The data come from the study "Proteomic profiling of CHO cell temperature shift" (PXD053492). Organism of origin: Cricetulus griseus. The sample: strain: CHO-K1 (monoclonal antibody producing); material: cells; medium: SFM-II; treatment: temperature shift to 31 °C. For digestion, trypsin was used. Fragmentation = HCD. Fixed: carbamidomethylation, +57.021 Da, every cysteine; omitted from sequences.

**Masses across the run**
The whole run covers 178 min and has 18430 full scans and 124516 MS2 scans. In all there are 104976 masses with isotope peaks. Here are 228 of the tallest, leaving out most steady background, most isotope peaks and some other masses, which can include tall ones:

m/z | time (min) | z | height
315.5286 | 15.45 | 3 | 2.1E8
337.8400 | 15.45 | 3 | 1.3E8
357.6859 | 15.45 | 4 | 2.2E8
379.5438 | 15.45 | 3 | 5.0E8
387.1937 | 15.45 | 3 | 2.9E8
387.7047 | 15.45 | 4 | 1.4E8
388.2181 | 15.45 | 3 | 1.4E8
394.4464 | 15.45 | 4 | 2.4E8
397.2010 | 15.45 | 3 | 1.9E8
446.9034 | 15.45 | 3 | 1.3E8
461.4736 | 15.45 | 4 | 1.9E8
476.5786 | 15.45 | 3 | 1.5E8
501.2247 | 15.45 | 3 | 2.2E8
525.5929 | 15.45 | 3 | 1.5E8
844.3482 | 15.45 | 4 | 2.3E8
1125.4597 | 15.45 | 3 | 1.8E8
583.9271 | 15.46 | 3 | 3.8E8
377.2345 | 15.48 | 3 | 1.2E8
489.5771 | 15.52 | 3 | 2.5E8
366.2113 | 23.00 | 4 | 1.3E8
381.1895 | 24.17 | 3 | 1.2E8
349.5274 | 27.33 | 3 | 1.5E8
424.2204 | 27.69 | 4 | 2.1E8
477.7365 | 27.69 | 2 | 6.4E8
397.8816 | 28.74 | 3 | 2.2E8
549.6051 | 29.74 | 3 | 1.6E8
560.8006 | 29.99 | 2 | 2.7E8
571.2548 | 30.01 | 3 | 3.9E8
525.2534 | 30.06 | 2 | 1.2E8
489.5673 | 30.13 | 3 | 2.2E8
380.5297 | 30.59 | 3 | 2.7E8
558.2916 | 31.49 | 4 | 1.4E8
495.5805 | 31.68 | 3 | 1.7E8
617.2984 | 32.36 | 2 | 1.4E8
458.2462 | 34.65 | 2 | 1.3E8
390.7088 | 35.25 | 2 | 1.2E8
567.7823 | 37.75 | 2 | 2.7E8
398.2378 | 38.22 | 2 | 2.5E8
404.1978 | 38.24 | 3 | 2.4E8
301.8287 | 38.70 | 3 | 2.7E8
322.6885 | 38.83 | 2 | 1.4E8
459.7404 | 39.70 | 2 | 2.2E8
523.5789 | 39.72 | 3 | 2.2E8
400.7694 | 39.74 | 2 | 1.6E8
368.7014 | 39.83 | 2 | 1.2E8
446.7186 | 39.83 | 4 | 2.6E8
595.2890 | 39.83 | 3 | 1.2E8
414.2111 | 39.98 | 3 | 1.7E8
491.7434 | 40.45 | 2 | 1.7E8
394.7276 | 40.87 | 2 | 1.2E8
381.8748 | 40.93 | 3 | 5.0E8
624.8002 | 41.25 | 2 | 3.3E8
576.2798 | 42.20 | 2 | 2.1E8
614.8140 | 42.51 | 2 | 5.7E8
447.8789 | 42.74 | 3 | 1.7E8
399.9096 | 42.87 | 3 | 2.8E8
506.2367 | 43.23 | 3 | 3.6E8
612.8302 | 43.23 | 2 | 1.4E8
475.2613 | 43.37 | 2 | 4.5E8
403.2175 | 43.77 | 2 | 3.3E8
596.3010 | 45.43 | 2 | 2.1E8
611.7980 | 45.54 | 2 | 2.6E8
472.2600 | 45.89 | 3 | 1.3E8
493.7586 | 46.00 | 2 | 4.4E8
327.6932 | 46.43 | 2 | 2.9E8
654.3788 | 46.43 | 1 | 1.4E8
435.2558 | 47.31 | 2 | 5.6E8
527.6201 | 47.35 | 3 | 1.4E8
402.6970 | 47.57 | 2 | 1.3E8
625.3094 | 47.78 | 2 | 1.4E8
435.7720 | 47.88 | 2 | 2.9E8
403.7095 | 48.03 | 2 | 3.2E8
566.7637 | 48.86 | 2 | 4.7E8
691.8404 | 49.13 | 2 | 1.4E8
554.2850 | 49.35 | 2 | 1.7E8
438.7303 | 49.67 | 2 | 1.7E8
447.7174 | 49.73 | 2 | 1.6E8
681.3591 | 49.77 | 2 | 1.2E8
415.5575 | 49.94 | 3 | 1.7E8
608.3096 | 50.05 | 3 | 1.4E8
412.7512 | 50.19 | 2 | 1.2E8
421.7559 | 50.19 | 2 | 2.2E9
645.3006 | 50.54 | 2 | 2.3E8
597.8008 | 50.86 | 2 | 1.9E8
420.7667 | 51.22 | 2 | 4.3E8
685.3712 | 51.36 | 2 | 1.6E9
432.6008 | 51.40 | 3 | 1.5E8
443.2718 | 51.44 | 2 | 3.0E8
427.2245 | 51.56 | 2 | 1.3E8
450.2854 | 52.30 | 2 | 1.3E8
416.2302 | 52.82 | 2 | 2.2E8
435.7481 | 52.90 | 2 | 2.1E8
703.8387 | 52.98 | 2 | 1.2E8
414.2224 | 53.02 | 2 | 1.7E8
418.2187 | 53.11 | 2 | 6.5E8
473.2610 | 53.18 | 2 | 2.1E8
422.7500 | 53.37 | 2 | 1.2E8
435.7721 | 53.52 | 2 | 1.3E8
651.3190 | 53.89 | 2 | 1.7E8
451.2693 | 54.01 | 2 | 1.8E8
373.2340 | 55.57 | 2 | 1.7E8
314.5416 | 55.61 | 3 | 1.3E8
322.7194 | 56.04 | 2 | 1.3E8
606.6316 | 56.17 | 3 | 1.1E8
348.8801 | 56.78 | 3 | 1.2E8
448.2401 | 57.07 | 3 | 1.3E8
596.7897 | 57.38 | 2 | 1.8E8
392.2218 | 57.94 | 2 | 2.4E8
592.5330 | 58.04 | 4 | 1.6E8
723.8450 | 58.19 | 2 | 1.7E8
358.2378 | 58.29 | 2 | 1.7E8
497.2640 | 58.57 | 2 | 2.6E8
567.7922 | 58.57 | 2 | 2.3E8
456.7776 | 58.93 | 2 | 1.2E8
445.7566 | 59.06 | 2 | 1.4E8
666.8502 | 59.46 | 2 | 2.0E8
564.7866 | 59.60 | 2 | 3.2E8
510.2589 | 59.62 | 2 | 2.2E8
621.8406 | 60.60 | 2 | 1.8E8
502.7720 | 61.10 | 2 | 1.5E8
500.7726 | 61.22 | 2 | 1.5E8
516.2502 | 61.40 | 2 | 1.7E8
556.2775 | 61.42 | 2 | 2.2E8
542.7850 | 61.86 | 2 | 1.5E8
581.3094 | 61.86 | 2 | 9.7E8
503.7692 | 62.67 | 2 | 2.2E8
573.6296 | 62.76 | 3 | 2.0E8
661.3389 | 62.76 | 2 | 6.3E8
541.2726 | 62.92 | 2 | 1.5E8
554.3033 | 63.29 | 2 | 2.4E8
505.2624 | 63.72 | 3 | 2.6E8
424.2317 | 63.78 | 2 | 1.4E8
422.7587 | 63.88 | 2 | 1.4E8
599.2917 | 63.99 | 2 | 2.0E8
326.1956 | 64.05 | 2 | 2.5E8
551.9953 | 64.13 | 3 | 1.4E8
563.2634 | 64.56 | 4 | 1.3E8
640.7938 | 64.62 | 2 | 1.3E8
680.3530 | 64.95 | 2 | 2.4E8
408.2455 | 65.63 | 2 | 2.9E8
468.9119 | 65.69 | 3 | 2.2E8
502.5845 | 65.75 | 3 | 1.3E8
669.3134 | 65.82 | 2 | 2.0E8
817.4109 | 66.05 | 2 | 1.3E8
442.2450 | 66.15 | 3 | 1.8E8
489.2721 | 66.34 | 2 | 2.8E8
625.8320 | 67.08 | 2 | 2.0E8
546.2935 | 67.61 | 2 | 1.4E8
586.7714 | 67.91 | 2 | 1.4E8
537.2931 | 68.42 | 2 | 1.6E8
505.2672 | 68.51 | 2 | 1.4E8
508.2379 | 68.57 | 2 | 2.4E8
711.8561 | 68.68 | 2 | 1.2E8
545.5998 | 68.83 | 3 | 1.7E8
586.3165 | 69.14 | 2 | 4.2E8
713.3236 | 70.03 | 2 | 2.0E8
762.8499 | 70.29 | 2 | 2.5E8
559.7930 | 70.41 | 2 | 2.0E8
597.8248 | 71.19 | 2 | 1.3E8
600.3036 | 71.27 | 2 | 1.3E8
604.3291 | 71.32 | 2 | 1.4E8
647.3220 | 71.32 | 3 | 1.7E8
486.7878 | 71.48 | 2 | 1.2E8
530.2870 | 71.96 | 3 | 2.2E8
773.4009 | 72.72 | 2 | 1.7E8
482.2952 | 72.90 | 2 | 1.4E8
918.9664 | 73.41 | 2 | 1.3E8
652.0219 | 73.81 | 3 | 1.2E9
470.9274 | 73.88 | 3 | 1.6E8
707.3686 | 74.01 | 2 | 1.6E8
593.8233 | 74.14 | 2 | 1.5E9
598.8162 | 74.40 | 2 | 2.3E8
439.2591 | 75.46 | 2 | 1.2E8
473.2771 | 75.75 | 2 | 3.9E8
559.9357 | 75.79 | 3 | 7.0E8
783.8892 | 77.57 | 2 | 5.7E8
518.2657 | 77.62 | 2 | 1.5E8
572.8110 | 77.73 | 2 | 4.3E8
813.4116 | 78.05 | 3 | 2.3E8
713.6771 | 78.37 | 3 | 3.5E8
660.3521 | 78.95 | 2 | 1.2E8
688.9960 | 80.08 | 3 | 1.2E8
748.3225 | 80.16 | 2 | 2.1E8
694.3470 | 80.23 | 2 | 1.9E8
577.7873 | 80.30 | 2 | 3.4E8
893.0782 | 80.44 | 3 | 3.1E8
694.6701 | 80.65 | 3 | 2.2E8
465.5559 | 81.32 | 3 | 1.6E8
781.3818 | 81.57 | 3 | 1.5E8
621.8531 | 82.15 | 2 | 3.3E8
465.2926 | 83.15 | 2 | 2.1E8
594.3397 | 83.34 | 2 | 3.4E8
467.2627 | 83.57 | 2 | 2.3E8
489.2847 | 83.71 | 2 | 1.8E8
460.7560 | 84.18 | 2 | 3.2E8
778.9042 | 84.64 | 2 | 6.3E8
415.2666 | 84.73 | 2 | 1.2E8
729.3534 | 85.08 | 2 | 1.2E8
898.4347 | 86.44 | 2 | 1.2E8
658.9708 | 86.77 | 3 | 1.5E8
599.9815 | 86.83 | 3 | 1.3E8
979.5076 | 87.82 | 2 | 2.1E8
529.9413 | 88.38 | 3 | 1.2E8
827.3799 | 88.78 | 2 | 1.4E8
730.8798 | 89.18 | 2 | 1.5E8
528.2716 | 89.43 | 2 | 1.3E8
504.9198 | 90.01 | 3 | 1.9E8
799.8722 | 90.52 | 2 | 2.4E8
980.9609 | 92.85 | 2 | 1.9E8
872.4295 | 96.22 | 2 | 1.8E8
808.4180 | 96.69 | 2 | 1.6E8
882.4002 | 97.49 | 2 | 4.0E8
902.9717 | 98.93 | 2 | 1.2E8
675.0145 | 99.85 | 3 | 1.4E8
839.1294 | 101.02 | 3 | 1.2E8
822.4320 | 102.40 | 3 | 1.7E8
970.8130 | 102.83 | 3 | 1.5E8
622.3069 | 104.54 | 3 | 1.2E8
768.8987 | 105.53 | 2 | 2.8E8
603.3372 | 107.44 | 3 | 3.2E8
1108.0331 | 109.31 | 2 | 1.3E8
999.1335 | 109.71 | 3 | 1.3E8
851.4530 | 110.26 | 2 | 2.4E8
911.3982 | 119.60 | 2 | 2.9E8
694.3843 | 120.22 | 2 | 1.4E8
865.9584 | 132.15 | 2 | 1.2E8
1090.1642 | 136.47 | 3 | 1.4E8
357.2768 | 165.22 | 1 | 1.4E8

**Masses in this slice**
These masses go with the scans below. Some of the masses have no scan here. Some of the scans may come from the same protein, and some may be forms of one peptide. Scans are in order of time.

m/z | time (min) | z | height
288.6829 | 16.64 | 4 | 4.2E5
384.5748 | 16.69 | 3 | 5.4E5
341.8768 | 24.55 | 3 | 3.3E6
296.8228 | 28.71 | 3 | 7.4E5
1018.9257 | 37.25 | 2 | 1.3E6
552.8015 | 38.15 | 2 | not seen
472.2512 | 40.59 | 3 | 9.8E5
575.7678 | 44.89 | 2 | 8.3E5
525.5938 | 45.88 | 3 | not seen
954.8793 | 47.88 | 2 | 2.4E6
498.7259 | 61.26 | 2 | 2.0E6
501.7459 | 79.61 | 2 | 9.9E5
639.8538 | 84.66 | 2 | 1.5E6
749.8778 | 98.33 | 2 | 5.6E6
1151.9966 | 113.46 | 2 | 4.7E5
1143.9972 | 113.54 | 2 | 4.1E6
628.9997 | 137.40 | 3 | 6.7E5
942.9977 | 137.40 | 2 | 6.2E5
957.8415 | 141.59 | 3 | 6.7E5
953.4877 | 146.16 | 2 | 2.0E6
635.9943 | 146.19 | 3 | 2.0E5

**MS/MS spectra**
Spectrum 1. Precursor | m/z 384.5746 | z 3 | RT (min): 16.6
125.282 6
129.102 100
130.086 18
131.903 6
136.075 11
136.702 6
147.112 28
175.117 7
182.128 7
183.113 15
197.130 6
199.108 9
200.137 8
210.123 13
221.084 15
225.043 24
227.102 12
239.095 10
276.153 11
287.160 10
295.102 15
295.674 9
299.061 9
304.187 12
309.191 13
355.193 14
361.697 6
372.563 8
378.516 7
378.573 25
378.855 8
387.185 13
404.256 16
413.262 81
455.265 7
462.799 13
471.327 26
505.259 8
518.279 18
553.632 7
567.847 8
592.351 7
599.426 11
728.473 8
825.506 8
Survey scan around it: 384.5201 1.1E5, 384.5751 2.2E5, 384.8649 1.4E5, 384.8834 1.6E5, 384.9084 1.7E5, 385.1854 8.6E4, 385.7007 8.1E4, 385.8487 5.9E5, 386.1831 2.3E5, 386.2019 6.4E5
Peak identities: y1 +K = 147.11 | y4 +PVK = 471.33 | y5 +K = 599.43 | y6 +E = 728.47 | y7 +P = 825.51 | y7²⁺ = 413.26 | y8²⁺ +V = 462.80 | y1-H2O = 129.10 | y1-NH3 = 130.09 | y7-H2O²⁺ = 404.26 | b2-H2O = 210.12 | b3-H2O = 309.19 | a2 = 200.14 | prec-H2O³⁺ = 378.57
Matches: {"QVVPEKPVKK": "near certain, 99%"}
Protein: Activated RNA polymerase II transcriptional coactivator p15 (Sub1, A0A8C2LFM7)

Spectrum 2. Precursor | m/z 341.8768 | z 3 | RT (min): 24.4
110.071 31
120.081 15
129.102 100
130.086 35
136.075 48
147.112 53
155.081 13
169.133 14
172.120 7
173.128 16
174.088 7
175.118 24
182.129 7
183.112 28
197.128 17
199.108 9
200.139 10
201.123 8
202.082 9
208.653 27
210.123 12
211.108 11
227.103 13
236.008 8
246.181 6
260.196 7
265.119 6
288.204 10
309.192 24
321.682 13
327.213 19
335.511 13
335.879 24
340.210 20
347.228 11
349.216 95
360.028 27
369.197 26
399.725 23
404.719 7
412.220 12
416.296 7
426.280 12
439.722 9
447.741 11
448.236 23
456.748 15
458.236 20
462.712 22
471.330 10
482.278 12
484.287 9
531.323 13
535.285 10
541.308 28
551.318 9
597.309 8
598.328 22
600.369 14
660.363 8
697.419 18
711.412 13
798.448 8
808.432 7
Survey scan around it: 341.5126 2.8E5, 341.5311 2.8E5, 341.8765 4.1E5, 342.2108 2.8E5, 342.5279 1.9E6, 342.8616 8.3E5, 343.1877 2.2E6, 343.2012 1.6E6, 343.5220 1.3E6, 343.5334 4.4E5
Relative to scan 1, the neutral mass is about 128.09 Da lighter. The peaks in common include that scan's y1. Shifted by that mass, divided by the ion's charge: that scan's y5 to 471.33 (y4 here), y6 to 600.37 (y5 here), y7 to 697.42 (y6 here), y7²⁺ to 349.22 (y6²⁺ here).
Peak identities: y1 +K = 147.11 | y2 +V = 246.18 | y3²⁺ +P = 172.12 | y4 +K = 471.33 | y5 +E = 600.37 | y6 +P = 697.42 | y6²⁺ = 349.22 | y1-H2O = 129.10 | y1-NH3 = 130.09 | y6-H2O²⁺ = 340.21 | b2-H2O = 210.12 | b2-NH3 = 211.11 | b3-H2O = 309.19 | b5-H2O = 535.29 | a2 = 200.14 | prec-H2O³⁺ = 335.88 | int. PEKPV = 551.32
Matches: {"QVVPEKPVK": "near certain, 99%"}
Protein: Activated RNA polymerase II transcriptional coactivator p15 (Sub1, A0A8C2LFM7)
Likely interfering peptide: RVAVDLGHR (3+), giving y1 = 175.12 | b3 = 327.21 | y3 = 369.20 | b4 = 426.28 | y4 = 482.28 | b5 = 541.31 | y5 = 597.31 | b7 = 711.41

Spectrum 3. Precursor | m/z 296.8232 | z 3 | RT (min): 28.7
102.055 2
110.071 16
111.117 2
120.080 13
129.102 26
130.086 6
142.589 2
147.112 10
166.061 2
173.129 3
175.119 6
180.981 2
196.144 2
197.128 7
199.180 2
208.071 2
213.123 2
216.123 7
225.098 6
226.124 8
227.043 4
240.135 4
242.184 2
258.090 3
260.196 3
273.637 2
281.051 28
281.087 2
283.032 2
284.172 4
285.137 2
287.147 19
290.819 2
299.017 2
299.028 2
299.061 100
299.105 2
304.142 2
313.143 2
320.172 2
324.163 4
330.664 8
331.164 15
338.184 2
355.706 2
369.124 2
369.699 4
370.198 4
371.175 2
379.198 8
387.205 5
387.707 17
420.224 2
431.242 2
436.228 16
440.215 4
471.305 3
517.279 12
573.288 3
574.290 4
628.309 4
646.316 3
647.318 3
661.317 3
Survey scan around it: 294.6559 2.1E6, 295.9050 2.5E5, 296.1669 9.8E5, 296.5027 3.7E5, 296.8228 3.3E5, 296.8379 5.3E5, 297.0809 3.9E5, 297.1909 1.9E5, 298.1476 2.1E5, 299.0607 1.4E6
Peak identities: y1 +K = 147.11 | y2 +H = 284.17 | y2²⁺ = 142.59 | y3 +F = 431.24 | y3²⁺ = 216.12 | y4²⁺ +D = 273.64 | y5 +T = 647.32 | y5²⁺ = 324.16 | y1-H2O = 129.10 | y1-NH3 = 130.09 | b4-H2O = 440.22 | prec-H2O³⁺ = 290.82 | imm H = 110.07 | imm F = 120.08
Matches: {"QLTDFHK": "near certain, 99%"}
Protein: Transportin-3 (Tnpo3, G3GZ54)

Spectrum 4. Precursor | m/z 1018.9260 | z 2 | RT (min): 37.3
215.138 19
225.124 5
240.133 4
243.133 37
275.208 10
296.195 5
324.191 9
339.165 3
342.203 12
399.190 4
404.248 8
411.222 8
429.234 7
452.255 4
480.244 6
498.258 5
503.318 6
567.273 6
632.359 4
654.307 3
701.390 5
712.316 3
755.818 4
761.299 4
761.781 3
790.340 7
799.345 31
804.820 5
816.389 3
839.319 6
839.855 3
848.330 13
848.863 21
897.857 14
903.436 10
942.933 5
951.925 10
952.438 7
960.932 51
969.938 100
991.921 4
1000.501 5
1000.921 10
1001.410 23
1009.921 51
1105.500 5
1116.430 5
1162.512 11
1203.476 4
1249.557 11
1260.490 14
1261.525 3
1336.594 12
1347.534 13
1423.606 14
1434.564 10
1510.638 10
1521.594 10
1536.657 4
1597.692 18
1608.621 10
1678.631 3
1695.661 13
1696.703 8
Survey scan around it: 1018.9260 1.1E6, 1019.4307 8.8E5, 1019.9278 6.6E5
Peak identities: y2 +KK = 275.21 | y3 +E = 404.25 | y4 +V = 503.32 | y5 +E = 632.36 | y6 +S[Phospho] = 799.35 | y8 +SD = 1001.41 | y9 +D = 1116.43 | y10 +S = 1203.48 | y11 +G = 1260.49 | y12 +S = 1347.53 | y13 +S = 1434.56 | y14 +S = 1521.59 | y14²⁺ = 761.30 | y15 +S = 1608.62 | y15²⁺ = 804.82 | y16 +S = 1695.66 | y16²⁺ = 848.33 | y17²⁺ +V = 897.86 | b2 +EL = 243.13 | b3 +V = 342.20 | b4 +S = 429.23 | y6-H3PO4 = 701.39 | y8-H3PO4 = 903.44 | y10-H3PO4 = 1105.50 | y11-H3PO4 = 1162.51 | y12-H3PO4 = 1249.56 | y13-H3PO4 = 1336.59 | y14-H3PO4 = 1423.61 | y14-H3PO4²⁺ = 712.32 | y15-H3PO4 = 1510.64 | y15-H3PO4²⁺ = 755.82 | y16-H3PO4 = 1597.69 | y16-NH3 = 1678.63 | y16-H2O²⁺ = 839.32 | y17-H3PO4²⁺ = 848.86 | b2-H2O = 225.12 | b3-H2O = 324.19 | b4-H2O = 411.22 | b5-H2O = 498.26 | b9-H2O = 816.39 | a2 = 215.14 | prec-H3PO4²⁺ = 969.94 | prec-H2O²⁺ = 1009.92
Matches: {"ELVSSSSSGSDSDS[Phospho]EVEKK": "toss-up, 55%", "ELVSSSSSGSDS[Phospho]DSEVEKK": "toss-up, 40%"}
Localization is not certain.
Protein: Activated RNA polymerase II transcriptional coactivator p15 (Sub1, A0A8C2LFM7)

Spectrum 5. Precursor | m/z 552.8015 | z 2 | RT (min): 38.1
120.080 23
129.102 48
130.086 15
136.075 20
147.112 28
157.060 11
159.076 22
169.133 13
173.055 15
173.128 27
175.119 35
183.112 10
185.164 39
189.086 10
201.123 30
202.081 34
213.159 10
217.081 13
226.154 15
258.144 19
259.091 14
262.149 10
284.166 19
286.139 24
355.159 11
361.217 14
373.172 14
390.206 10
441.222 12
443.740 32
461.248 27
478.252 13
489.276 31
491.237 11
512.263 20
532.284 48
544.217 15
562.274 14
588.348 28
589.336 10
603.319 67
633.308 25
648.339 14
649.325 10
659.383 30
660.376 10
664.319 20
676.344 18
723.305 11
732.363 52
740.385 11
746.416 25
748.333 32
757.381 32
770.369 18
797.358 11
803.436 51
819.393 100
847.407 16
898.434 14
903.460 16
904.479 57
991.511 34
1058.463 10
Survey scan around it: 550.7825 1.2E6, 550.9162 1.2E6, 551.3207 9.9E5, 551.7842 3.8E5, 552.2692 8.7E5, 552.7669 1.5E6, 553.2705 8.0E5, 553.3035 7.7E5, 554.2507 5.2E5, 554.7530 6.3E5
Peak identities: y1 +R = 175.12 | y3 +SV = 361.22 | y4 +Q = 489.28 | y5 +V = 588.35 | y6 +A = 659.38 | y7 +S = 746.42 | y8 +G = 803.44 | y9 +T = 904.48 | y10 +S = 991.51 | b2 +LS = 201.12 | y9-H2O²⁺ = 443.74 | b2-H2O = 183.11 | a2 = 173.13 | int. SAV = 258.14
Matches: {"LSTGSAVQSVR": "near certain, 99%"}
Protein: Glycine cleavage system H protein (Gcsh, G3I0A8)

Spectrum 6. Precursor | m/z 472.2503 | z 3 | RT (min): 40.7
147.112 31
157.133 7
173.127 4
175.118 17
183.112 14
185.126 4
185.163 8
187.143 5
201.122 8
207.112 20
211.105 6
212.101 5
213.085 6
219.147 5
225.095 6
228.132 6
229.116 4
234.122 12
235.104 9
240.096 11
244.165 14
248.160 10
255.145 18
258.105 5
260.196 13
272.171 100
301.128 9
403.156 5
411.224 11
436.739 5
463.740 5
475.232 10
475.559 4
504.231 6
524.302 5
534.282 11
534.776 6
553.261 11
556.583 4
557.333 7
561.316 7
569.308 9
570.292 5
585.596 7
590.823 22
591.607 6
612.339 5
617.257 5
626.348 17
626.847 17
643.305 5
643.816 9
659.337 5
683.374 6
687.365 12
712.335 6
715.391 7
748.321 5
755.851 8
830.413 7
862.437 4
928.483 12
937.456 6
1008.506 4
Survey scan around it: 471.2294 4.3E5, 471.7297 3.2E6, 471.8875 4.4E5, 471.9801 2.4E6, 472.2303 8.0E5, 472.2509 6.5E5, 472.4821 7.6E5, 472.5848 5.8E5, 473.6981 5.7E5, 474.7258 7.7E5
Peak identities: y1 +K = 147.11 | y2 +P = 244.17 | y5 +PNN = 569.31 | y9²⁺ = 534.28 | y10²⁺ +I = 590.82 | y11²⁺ +A = 626.35 | b2 +YA = 235.10 | y8-NH3 = 937.46 | b8-NH3²⁺ = 463.74 | a2 = 207.11 | y11²⁺+i = 626.85
Matches: {"YAILNRDPNNPK": "near certain, 99%"}
Protein: Inositol hexakisphosphate and diphosphoinositol-pentakisphosphate kinase (Ppip5k2, A0A8C2LI77)

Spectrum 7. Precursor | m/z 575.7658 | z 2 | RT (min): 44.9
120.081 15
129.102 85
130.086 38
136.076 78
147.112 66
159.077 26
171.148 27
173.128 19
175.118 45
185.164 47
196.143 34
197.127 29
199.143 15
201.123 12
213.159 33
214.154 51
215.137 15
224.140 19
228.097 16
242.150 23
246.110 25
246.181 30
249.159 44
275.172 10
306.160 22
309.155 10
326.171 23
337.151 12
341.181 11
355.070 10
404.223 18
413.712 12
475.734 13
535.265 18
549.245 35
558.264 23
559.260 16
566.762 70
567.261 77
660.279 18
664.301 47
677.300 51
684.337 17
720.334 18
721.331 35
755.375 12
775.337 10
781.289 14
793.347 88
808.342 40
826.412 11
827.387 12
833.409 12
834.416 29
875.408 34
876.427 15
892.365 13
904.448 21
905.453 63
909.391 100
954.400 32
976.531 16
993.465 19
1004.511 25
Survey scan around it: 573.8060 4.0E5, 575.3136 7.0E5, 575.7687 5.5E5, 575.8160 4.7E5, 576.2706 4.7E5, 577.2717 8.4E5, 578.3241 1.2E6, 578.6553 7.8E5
Peak identities: y1 +R = 175.12 | y2 +M = 306.16 | y4 +NE = 549.25 | y5 +Q = 677.30 | y6 +M = 808.34 | y7 +T = 909.39 | b2 +QL = 242.15 | y5-NH3 = 660.28 | y7-NH3 = 892.37 | b2-H2O = 224.14 | b3-NH3 = 326.17 | a2 = 214.15 | prec-H2O²⁺ = 566.76 | prec-NH3²⁺ = 567.26
Matches: {"QLTMQNEMR": "near certain, 99%"}
Protein: Putative transmembrane protein C9orf46 like protein (H671_3g11317, A0A061IAA8)

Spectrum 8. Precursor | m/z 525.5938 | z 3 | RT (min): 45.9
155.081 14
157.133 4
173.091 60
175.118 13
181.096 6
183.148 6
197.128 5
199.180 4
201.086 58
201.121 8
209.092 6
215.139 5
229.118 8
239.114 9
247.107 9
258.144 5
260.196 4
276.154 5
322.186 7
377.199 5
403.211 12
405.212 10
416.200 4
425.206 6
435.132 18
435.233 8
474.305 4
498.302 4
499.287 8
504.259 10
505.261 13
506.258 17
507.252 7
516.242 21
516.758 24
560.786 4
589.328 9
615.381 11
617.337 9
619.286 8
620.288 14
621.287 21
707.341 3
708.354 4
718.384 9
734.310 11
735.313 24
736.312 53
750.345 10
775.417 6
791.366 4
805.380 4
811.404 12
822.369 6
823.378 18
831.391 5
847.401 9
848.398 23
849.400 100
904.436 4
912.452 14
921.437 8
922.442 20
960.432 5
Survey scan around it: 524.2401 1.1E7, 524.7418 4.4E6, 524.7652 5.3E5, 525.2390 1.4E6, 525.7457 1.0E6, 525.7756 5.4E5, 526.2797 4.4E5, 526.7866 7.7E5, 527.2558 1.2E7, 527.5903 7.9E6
Peak identities: y6 = 750.35 | y7 +V = 849.40 | y7²⁺ = 425.21 | y10²⁺ +TAV = 560.79 | y5-NH3 = 619.29 | y7-H2O = 831.39 | y7-H2O²⁺ = 416.20 | b2-H2O = 209.09 | b7-H2O = 708.35 | b9-NH3 = 922.44
Matches: {"EPVETAVVNDDKMK": "toss-up, 60%"}
Protein: Anamorsin (Ciapin1, G3HIL4), if the peptide is right
Likely interfering peptide: AELDDTPMR (2+), giving y1 = 175.12 | b2 = 201.09 | y3 = 403.21 | y4 = 504.26 | y6 = 734.31 | y7 = 847.40

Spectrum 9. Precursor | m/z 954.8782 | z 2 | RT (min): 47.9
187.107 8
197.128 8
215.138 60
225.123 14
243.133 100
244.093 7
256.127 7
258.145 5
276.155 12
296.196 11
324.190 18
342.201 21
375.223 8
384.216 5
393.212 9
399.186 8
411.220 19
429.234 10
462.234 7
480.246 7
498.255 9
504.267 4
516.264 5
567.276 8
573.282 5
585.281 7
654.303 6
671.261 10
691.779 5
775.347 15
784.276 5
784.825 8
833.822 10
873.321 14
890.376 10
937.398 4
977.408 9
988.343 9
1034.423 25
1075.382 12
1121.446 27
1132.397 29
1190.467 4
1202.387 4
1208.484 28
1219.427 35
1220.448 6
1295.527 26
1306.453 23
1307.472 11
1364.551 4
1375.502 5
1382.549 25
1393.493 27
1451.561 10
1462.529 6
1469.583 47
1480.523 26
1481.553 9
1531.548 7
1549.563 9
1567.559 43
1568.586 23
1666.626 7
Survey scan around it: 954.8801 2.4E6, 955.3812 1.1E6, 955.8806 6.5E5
Peak identities: y2 +EK = 276.16 | y3 +V = 375.22 | y4 +E = 504.27 | y5 +S[Phospho] = 671.26 | y7 +SD = 873.32 | y8 +D = 988.34 | y9 +S = 1075.38 | y10 +G = 1132.40 | y11 +S = 1219.43 | y12 +S = 1306.45 | y13 +S = 1393.49 | y14 +S = 1480.52 | y15 +S = 1567.56 | y15²⁺ = 784.28 | y16 +V = 1666.63 | y16²⁺ = 833.82 | b2 +EL = 243.13 | b3 +V = 342.20 | b4 +S = 429.23 | b5 +S = 516.26 | y2-H2O = 258.15 | y5-H3PO4 = 573.28 | y7-H3PO4 = 775.35 | y9-H3PO4 = 977.41 | y10-H3PO4 = 1034.42 | y11-H3PO4 = 1121.45 | y11-NH3 = 1202.39 | y12-H3PO4 = 1208.48 | y13-H3PO4 = 1295.53 | y13-H2O = 1375.50 | y14-H3PO4 = 1382.55 | y14-H2O = 1462.53 | y14-H3PO4²⁺ = 691.78 | y15-H3PO4 = 1469.58 | y15-H2O = 1549.56 | y16-H3PO4²⁺ = 784.83 | b2-H2O = 225.12 | b3-H2O = 324.19 | b4-H2O = 411.22 | b5-H2O = 498.26 | b6-H2O = 585.28 | a2 = 215.14 | int. VS = 187.11
Matches: {"ELVSSSSSGSDSDS[Phospho]EVEK": "near certain, 98%"}
Protein: Activated RNA polymerase II transcriptional coactivator p15 (Sub1, A0A8C2LFM7)

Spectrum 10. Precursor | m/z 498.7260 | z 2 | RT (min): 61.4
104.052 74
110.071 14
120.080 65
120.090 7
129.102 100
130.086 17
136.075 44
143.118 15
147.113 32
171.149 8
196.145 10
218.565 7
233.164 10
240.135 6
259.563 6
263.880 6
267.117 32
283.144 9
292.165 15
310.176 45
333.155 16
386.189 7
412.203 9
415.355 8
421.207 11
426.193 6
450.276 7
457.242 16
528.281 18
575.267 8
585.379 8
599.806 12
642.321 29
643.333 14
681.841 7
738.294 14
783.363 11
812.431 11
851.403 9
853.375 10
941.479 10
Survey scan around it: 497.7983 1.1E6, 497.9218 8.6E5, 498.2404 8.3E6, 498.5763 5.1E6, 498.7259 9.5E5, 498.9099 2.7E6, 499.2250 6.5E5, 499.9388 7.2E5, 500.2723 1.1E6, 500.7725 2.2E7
Peak identities: no assignments
Matches: no confident match
Seems to contain ions of: MYKEEGLNAFYK (3+), giving y1 = 147.11 | y2 = 310.18 | y3 = 457.24 | y4 = 528.28 | y5 = 642.32 | y7 = 812.43 | b7 = 851.40 | y8 = 941.48

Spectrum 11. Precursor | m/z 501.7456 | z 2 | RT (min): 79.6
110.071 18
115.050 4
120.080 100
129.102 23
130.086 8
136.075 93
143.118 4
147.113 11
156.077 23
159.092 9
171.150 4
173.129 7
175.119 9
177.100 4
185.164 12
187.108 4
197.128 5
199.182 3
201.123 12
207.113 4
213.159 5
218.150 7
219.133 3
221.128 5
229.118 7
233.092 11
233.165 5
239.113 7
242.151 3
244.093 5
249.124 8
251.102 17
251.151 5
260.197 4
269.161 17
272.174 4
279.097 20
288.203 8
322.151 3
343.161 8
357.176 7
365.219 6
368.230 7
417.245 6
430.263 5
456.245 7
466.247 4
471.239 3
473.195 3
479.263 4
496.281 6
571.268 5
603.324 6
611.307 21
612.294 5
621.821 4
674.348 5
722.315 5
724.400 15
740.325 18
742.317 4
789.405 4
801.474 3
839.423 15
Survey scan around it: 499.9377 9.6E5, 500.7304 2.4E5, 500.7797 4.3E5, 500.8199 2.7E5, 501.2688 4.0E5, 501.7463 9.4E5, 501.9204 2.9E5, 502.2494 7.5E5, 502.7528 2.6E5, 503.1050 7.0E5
Peak identities: y1 +H = 156.08 | y2 +L = 269.16 | y3 +V = 368.23 | y4 +Q = 496.28 | y5 +D = 611.31 | y6 +L = 724.40 | y7 +D = 839.42 | b2 +YD = 279.10 | y2-H2O = 251.15 | y4-NH3 = 479.26 | a2 = 251.10 | int. DQV = 343.16 | int. LDQ = 357.18 | int. LDQV = 456.25 | imm H = 110.07 | imm Y = 136.08
Matches: {"YDLDQVLH": "near certain, 99%"}
Protein: Inactive rhomboid protein (Rhbdf2, A0A8C2QEV3)

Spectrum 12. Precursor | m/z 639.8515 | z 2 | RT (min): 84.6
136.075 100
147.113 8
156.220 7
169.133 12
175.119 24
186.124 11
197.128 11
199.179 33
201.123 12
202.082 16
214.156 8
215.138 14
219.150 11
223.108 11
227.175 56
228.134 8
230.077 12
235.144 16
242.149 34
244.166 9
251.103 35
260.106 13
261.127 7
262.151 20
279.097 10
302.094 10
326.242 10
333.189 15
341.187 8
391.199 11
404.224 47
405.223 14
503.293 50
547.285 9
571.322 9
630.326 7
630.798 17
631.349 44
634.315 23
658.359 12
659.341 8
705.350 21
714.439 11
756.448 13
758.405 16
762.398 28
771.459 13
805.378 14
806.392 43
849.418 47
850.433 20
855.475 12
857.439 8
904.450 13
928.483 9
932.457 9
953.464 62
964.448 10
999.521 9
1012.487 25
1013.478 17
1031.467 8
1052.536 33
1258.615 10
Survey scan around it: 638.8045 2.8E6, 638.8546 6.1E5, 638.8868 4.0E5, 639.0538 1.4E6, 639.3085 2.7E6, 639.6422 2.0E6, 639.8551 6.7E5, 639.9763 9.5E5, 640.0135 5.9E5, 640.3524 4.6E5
Peak identities: y1 +R = 175.12 | y2 +S = 262.15 | y3 +E = 391.20 | y5 +GV = 547.29 | y6 +S = 634.32 | y7 +A = 705.35 | y8 +T = 806.39 | y9 +F = 953.46 | y10 +V = 1052.54 | b2 +LL = 227.18 | b3 +V = 326.24 | a2 = 199.18 | prec-NH3²⁺ = 631.35
Matches: {"LLVFTASGVESR": "near certain, 99%"}
Protein: Bifunctional polynucleotide phosphatase/kinase (Pnkp, G3I715)
Likely interfering peptide: LQYVEDGVYSMQVASAR (3+), giving b2 = 242.15 | y3 = 333.19 | y4 = 404.22 | y5 = 503.29 | y8 = 849.42 | y9 = 1012.49

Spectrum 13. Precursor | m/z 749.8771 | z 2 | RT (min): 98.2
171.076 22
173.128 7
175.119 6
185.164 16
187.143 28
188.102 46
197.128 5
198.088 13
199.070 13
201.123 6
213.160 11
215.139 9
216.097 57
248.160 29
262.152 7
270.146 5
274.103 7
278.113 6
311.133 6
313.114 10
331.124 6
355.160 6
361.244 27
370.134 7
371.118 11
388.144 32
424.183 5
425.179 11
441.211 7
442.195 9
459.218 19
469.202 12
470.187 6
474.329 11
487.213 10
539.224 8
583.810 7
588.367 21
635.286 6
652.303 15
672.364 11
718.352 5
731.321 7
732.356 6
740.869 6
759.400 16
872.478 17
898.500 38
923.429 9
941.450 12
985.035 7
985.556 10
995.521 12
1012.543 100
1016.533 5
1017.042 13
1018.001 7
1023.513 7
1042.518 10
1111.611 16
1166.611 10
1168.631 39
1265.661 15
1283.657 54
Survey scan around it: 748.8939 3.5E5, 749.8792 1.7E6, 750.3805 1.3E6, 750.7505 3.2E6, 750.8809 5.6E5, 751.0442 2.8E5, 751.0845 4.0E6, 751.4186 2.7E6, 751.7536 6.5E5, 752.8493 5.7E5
Peak identities: y2 +TK = 248.16 | y3 +L = 361.24 | y4 +I = 474.33 | y5 +N = 588.37 | y7 +FY = 898.50 | y8 +N = 1012.54 | y9 +V = 1111.61 | y10 +G = 1168.63 | y11 +D = 1283.66 | b2 +NT = 216.10 | b3 +D = 331.12 | b4 +G = 388.14 | b5 +V = 487.21 | y8-NH3 = 995.52 | b2-H2O = 198.09 | b2-NH3 = 199.07 | b3-H2O = 313.11 | b4-H2O = 370.13 | b4-NH3 = 371.12 | b5-H2O = 469.20 | b5-NH3 = 470.19 | a2 = 188.10 | a5 = 459.22 | prec-H2O²⁺ = 740.87 | int. LT-CO = 187.14 | int. LT-H2O = 197.13 | int. LT = 215.14 | int. TDG = 274.10 | int. YN = 278.11 | int. NFY = 425.18 | int. NFYN = 539.22
Matches: {"NTDGVNFYNILTK": "near certain, 99%"}
Protein: Carboxypeptidase (Scpep1, G3H1D5)
Likely interfering peptide: LVSRPQDALEGVILSPSLEAR (3+), giving y1 = 175.12 | b2 = 213.16 | y6 = 672.36 | y7 = 759.40 | y8 = 872.48 | b11 = 1166.61

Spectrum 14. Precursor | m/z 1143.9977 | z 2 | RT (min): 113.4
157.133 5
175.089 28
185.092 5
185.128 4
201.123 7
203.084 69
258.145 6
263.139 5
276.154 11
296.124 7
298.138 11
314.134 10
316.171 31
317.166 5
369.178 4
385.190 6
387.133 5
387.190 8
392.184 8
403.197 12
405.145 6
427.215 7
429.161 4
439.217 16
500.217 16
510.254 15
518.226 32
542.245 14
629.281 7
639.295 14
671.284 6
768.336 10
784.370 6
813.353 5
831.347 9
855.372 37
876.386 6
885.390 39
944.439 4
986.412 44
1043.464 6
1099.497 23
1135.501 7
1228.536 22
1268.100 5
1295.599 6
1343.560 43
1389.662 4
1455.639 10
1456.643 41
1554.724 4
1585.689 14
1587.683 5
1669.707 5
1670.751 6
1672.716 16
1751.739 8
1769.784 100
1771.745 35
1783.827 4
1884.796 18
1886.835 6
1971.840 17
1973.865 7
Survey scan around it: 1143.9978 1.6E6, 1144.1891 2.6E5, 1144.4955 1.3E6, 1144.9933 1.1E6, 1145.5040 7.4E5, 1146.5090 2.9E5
Peak identities: y2 +EK = 276.15 | y3 +Y = 439.22 | y4 +A = 510.25 | y5 +E = 639.30 | y6 +E = 768.34 | y7 +S = 855.37 | y8 +M = 986.41 | y9 +L = 1099.50 | y10 +E = 1228.54 | y11 +D = 1343.56 | y12 +L = 1456.64 | y13 +E = 1585.69 | y14 +S = 1672.72 | y15 +P = 1769.78 | y15²⁺ = 885.39 | y16 +D = 1884.80 | y17 +S = 1971.84 | b2 +MA = 203.08 | b3 +L = 316.17 | b4 +S = 403.20 | b5 +D = 518.23 | b8 +PSE = 831.35 | b9 +L = 944.44 | y2-H2O = 258.15 | y15-H2O²⁺ = 876.39 | b4-H2O = 385.19 | b5-H2O = 500.22 | a2 = 175.09 | int. AL-CO = 157.13 | int. PS = 185.09 | int. AL = 185.13 | int. LS = 201.12 | int. PSE-H2O = 296.12 | int. PSE = 314.13 | int. PSEL = 427.22 | int. DPSE = 429.16 | int. PSELD = 542.25 | int. PSELDE = 671.28
Matches: {"MALSDPSELDELMSEEAYEK": "near certain, 99%"}
Protein: Glycine cleavage system H protein (Gcsh, G3I0A8)

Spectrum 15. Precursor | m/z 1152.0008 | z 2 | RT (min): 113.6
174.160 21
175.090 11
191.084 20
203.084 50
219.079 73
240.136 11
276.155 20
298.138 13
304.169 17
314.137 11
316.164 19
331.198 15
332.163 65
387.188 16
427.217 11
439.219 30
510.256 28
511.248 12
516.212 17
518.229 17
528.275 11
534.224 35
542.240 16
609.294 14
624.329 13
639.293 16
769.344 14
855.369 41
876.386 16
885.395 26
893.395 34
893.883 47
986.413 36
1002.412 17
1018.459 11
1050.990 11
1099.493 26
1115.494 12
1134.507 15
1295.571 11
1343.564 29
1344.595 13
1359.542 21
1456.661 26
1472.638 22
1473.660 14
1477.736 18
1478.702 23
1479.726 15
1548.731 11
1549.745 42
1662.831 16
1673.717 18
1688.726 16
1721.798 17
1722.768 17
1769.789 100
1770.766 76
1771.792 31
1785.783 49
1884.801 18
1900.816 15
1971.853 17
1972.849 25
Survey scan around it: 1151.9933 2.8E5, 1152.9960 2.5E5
Compared with scan 14, this peptide measures about 16.01 Da heavier. The peaks in common include that scan's y8, y9, y11, y12, y15, y15²⁺, y16 and y17. Shifted by that mass: scan 14's b5 to 534.22.
Peak identities: y2 +EK = 276.16 | y3 +Y = 439.22 | y4 +A = 510.26 | y5 +E = 639.29 | y7 +SE = 855.37 | y8 +M = 986.41 | y9 +L = 1099.49 | y11 +DE = 1343.56 | y12 +L = 1456.66 | y15 +PSE = 1769.79 | y15²⁺ = 885.40 | y16 +D = 1884.80 | y17 +S = 1971.85 | b2 +M[Oxidation]A = 219.08 | b3 +L = 332.16 | b5 +SD = 534.22 | y15-H2O²⁺ = 876.39 | b5-H2O = 516.21 | a2 = 191.08 | a3 = 304.17 | int. ALSD = 387.19 | int. PSEL = 427.22 | y17+i = 1972.85
Matches: {"M[Oxidation]ALSDPSELDELMSEEAYEK": "near certain, 99%"}
Protein: Glycine cleavage system H protein (Gcsh, G3I0A8)

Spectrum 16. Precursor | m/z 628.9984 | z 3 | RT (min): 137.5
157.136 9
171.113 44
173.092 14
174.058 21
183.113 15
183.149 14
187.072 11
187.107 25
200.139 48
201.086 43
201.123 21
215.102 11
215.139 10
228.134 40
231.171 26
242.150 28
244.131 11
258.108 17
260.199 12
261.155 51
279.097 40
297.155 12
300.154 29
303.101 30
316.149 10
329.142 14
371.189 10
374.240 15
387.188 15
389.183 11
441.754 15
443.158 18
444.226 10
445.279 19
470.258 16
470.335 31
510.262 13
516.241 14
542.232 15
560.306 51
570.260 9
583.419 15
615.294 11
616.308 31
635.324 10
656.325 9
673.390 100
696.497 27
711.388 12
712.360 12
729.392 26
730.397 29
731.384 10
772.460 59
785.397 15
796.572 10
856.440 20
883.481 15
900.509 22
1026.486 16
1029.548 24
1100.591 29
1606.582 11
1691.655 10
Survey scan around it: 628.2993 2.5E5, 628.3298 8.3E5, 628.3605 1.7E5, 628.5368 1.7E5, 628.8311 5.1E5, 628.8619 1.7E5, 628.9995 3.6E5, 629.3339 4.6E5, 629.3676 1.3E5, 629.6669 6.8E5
Peak identities: y2 +NK = 261.16 | y3 +I = 374.24 | y4 +A = 445.28 | y5 +D = 560.31 | y6 +L = 673.39 | y7 +V = 772.46 | y8 +Q = 900.51 | y9 +E = 1029.55 | y10 +A = 1100.59 | b2 +GL = 171.11 | b3 +A = 242.15 | b4 +E = 371.19 | b5 +V = 470.26 | b8 +SDI = 785.40 | b9 +A = 856.44 | y2-NH3 = 244.13 | y8-NH3 = 883.48 | y8-H2O²⁺ = 441.75 | int. AEV = 300.15 | int. EVS = 316.15 | int. AEQ = 329.14 | int. AEVS = 387.19
Matches: {"GLAEVSDIAEQVLDAINK": "near certain, 99%"}
Protein: Carboxypeptidase (Scpep1, G3H1D5)

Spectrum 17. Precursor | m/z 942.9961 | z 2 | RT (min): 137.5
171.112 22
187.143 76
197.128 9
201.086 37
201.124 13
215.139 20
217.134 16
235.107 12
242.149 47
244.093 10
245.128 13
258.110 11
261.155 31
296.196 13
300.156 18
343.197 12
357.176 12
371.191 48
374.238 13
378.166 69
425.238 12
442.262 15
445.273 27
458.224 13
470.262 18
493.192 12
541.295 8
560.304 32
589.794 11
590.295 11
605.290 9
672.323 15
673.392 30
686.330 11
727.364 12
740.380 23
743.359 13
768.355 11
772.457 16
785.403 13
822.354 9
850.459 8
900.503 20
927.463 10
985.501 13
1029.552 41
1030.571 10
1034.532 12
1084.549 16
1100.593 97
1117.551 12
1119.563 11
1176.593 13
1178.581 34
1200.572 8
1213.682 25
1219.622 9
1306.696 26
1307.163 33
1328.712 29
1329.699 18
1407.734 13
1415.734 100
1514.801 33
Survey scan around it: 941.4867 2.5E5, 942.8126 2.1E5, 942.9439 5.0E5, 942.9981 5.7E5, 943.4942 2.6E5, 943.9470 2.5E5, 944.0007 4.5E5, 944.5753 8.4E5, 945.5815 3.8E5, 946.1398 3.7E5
The same neutral mass as scan 16, at another charge and at about the same time. Recurring here: scan 16's y3, y4, y5, y6, y7, y8, y9 and y10.
Peak identities: y2 +NK = 261.16 | y3 +I = 374.24 | y4 +A = 445.27 | y5 +D = 560.30 | y6 +L = 673.39 | y7 +V = 772.46 | y8 +Q = 900.50 | y9 +E = 1029.55 | y10 +A = 1100.59 | y11 +I = 1213.68 | y12 +D = 1328.71 | y13 +S = 1415.73 | y14 +V = 1514.80 | b2 +GL = 171.11 | b3 +A = 242.15 | b4 +E = 371.19 | b5 +V = 470.26 | b7 +SD = 672.32 | b8 +I = 785.40 | b10 +AE = 985.50 | a4 = 343.20 | a5 = 442.26 | int. AE = 201.09 | int. EQ = 258.11 | int. AEV = 300.16 | int. EQV = 357.18
Matches: {"GLAEVSDIAEQVLDAINK": "near certain, 99%"}
Protein: Carboxypeptidase (Scpep1, G3H1D5)

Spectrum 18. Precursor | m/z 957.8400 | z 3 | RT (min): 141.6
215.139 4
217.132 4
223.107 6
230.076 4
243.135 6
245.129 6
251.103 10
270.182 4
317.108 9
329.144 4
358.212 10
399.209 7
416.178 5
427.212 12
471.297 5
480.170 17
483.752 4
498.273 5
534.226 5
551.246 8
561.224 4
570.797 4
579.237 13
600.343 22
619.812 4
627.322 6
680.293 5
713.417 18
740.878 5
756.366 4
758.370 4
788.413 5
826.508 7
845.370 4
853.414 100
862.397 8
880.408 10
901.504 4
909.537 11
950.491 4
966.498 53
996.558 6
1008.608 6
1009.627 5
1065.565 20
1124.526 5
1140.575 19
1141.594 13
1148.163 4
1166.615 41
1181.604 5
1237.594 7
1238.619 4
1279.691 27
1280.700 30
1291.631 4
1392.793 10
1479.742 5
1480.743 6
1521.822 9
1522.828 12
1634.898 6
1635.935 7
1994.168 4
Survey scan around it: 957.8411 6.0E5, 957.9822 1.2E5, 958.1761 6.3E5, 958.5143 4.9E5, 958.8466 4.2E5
Peak identities: y3 +HSR = 399.21 | y4 +V = 498.27 | y5 +E = 627.32 | y6 +E = 756.37 | y7 +P = 853.41 | y7²⁺ = 427.21 | y8 +L = 966.50 | y8²⁺ = 483.75 | y9 +V = 1065.57 | y10 +T = 1166.62 | y11 +L = 1279.69 | y12 +I = 1392.79 | y13 +E = 1521.82 | y14 +L = 1634.90 | y17²⁺ +PFL = 996.56 | b2 +YS = 251.10 | b4 +ND = 480.17 | b5 +V = 579.24 | b6 +T = 680.29 | b8 +SL = 880.41 | b10 +PF = 1124.53 | b11 +L = 1237.59 | b13 +LE = 1479.74 | y2-NH3 = 245.13 | b5-H2O = 561.22 | b8-H2O = 862.40 | a2 = 223.11 | a5 = 551.25 | int. LT = 215.14 | int. ND = 230.08 | int. LE = 243.14 | int. SND = 317.11 | int. NDV = 329.14 | int. LPF = 358.21 | int. SNDV = 416.18 | int. LPFL = 471.30 | int. PFLLEI = 713.42 | y11+i = 1280.70 | b13+i = 1480.74 | y13+i = 1522.83
Matches: {"YSNDVTSLPFLLEILTVLPEEVHSR": "near certain, 99%"}
Protein: Transportin-3 (Tnpo3, G3GZ54)

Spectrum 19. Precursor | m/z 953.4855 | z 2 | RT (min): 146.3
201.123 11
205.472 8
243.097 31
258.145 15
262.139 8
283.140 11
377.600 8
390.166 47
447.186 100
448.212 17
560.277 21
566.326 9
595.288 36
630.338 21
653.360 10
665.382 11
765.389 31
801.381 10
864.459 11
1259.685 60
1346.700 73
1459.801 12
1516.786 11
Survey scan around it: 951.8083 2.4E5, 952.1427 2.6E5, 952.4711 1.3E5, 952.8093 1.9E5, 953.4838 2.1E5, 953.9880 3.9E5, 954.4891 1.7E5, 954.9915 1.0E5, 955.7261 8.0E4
Peak identities: y2 +DK = 262.14 | y3 +W = 448.21 | y4 +F = 595.29 | y6 +AV = 765.39 | y7 +V = 864.46 | y11 = 1259.69 | y11²⁺ = 630.34 | y12 +S = 1346.70 | y13 +I = 1459.80 | y14 +G = 1516.79 | b2 +[Acetyl]-AE = 243.10 | b3 +F = 390.17 | b4 +G = 447.19 | b5 +I = 560.28 | b8 +SPG = 801.38 | int. IS = 201.12 | int. GIS = 258.15 | int. PGQ = 283.14 | int. PGQLVA = 566.33
Matches: {"[Acetyl]-AEFGISPGQLVAVFWDK": "near certain, 99%"}
Protein: Anamorsin (Ciapin1, G3HIL4)

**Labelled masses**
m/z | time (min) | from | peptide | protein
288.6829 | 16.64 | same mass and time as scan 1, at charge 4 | QVVPEKPVKK | Sub1
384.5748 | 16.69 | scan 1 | QVVPEKPVKK | Sub1
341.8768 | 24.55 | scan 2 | QVVPEKPVK | Sub1
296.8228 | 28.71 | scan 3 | QLTDFHK | Tnpo3
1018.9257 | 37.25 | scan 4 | ELVSSSSSGSDSDS[Phospho]EVEKK (site uncertain) | Sub1
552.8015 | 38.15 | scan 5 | LSTGSAVQSVR | Gcsh
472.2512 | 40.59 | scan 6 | YAILNRDPNNPK | Ppip5k2
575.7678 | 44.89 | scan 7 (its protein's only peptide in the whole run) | QLTMQNEMR | Putative transmembrane protein C9orf46 like protein (A0A061IAA8) (rests on one peptide)
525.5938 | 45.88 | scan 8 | EPVETAVVNDDKMK (uncertain) | Ciapin1, if the peptide is right
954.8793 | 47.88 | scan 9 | ELVSSSSSGSDSDS[Phospho]EVEK | Sub1
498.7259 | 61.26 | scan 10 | unlabelled | -
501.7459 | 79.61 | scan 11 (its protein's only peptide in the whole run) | YDLDQVLH | Rhbdf2 (rests on one peptide)
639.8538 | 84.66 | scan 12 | LLVFTASGVESR | Pnkp
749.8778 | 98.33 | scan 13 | NTDGVNFYNILTK | Scpep1
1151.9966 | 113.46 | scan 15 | M[Oxidation]ALSDPSELDELMSEEAYEK | Gcsh
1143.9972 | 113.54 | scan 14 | MALSDPSELDELMSEEAYEK | Gcsh
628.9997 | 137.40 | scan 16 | GLAEVSDIAEQVLDAINK | Scpep1
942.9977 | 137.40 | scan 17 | GLAEVSDIAEQVLDAINK | Scpep1
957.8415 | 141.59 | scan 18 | YSNDVTSLPFLLEILTVLPEEVHSR | Tnpo3
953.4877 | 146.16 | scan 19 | [Acetyl]-AEFGISPGQLVAVFWDK | Ciapin1
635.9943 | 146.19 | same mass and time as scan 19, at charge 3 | [Acetyl]-AEFGISPGQLVAVFWDK | Ciapin1

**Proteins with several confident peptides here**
- Scans 1, 2, 4 and 9: 4 peptides of Activated RNA polymerase II transcriptional coactivator p15 (Sub1, A0A8C2LFM7). These scans cover residues 6-24 and 30-39 of its 127 residues.
- Scans 3 and 18: 2 peptides of Transportin-3 (Tnpo3, G3GZ54). These scans cover residues 133-157 and 894-900 of its 923 residues.
- Scans 5, 14 and 15: 2 peptides of Glycine cleavage system H protein (Gcsh, G3I0A8). These scans cover residues 38-48 and 144-163 of its 170 residues.
- Scans 13, 16 and 17: 2 peptides of Carboxypeptidase (Scpep1, G3H1D5). These scans cover residues 226-243 and 263-275 of its 455 residues.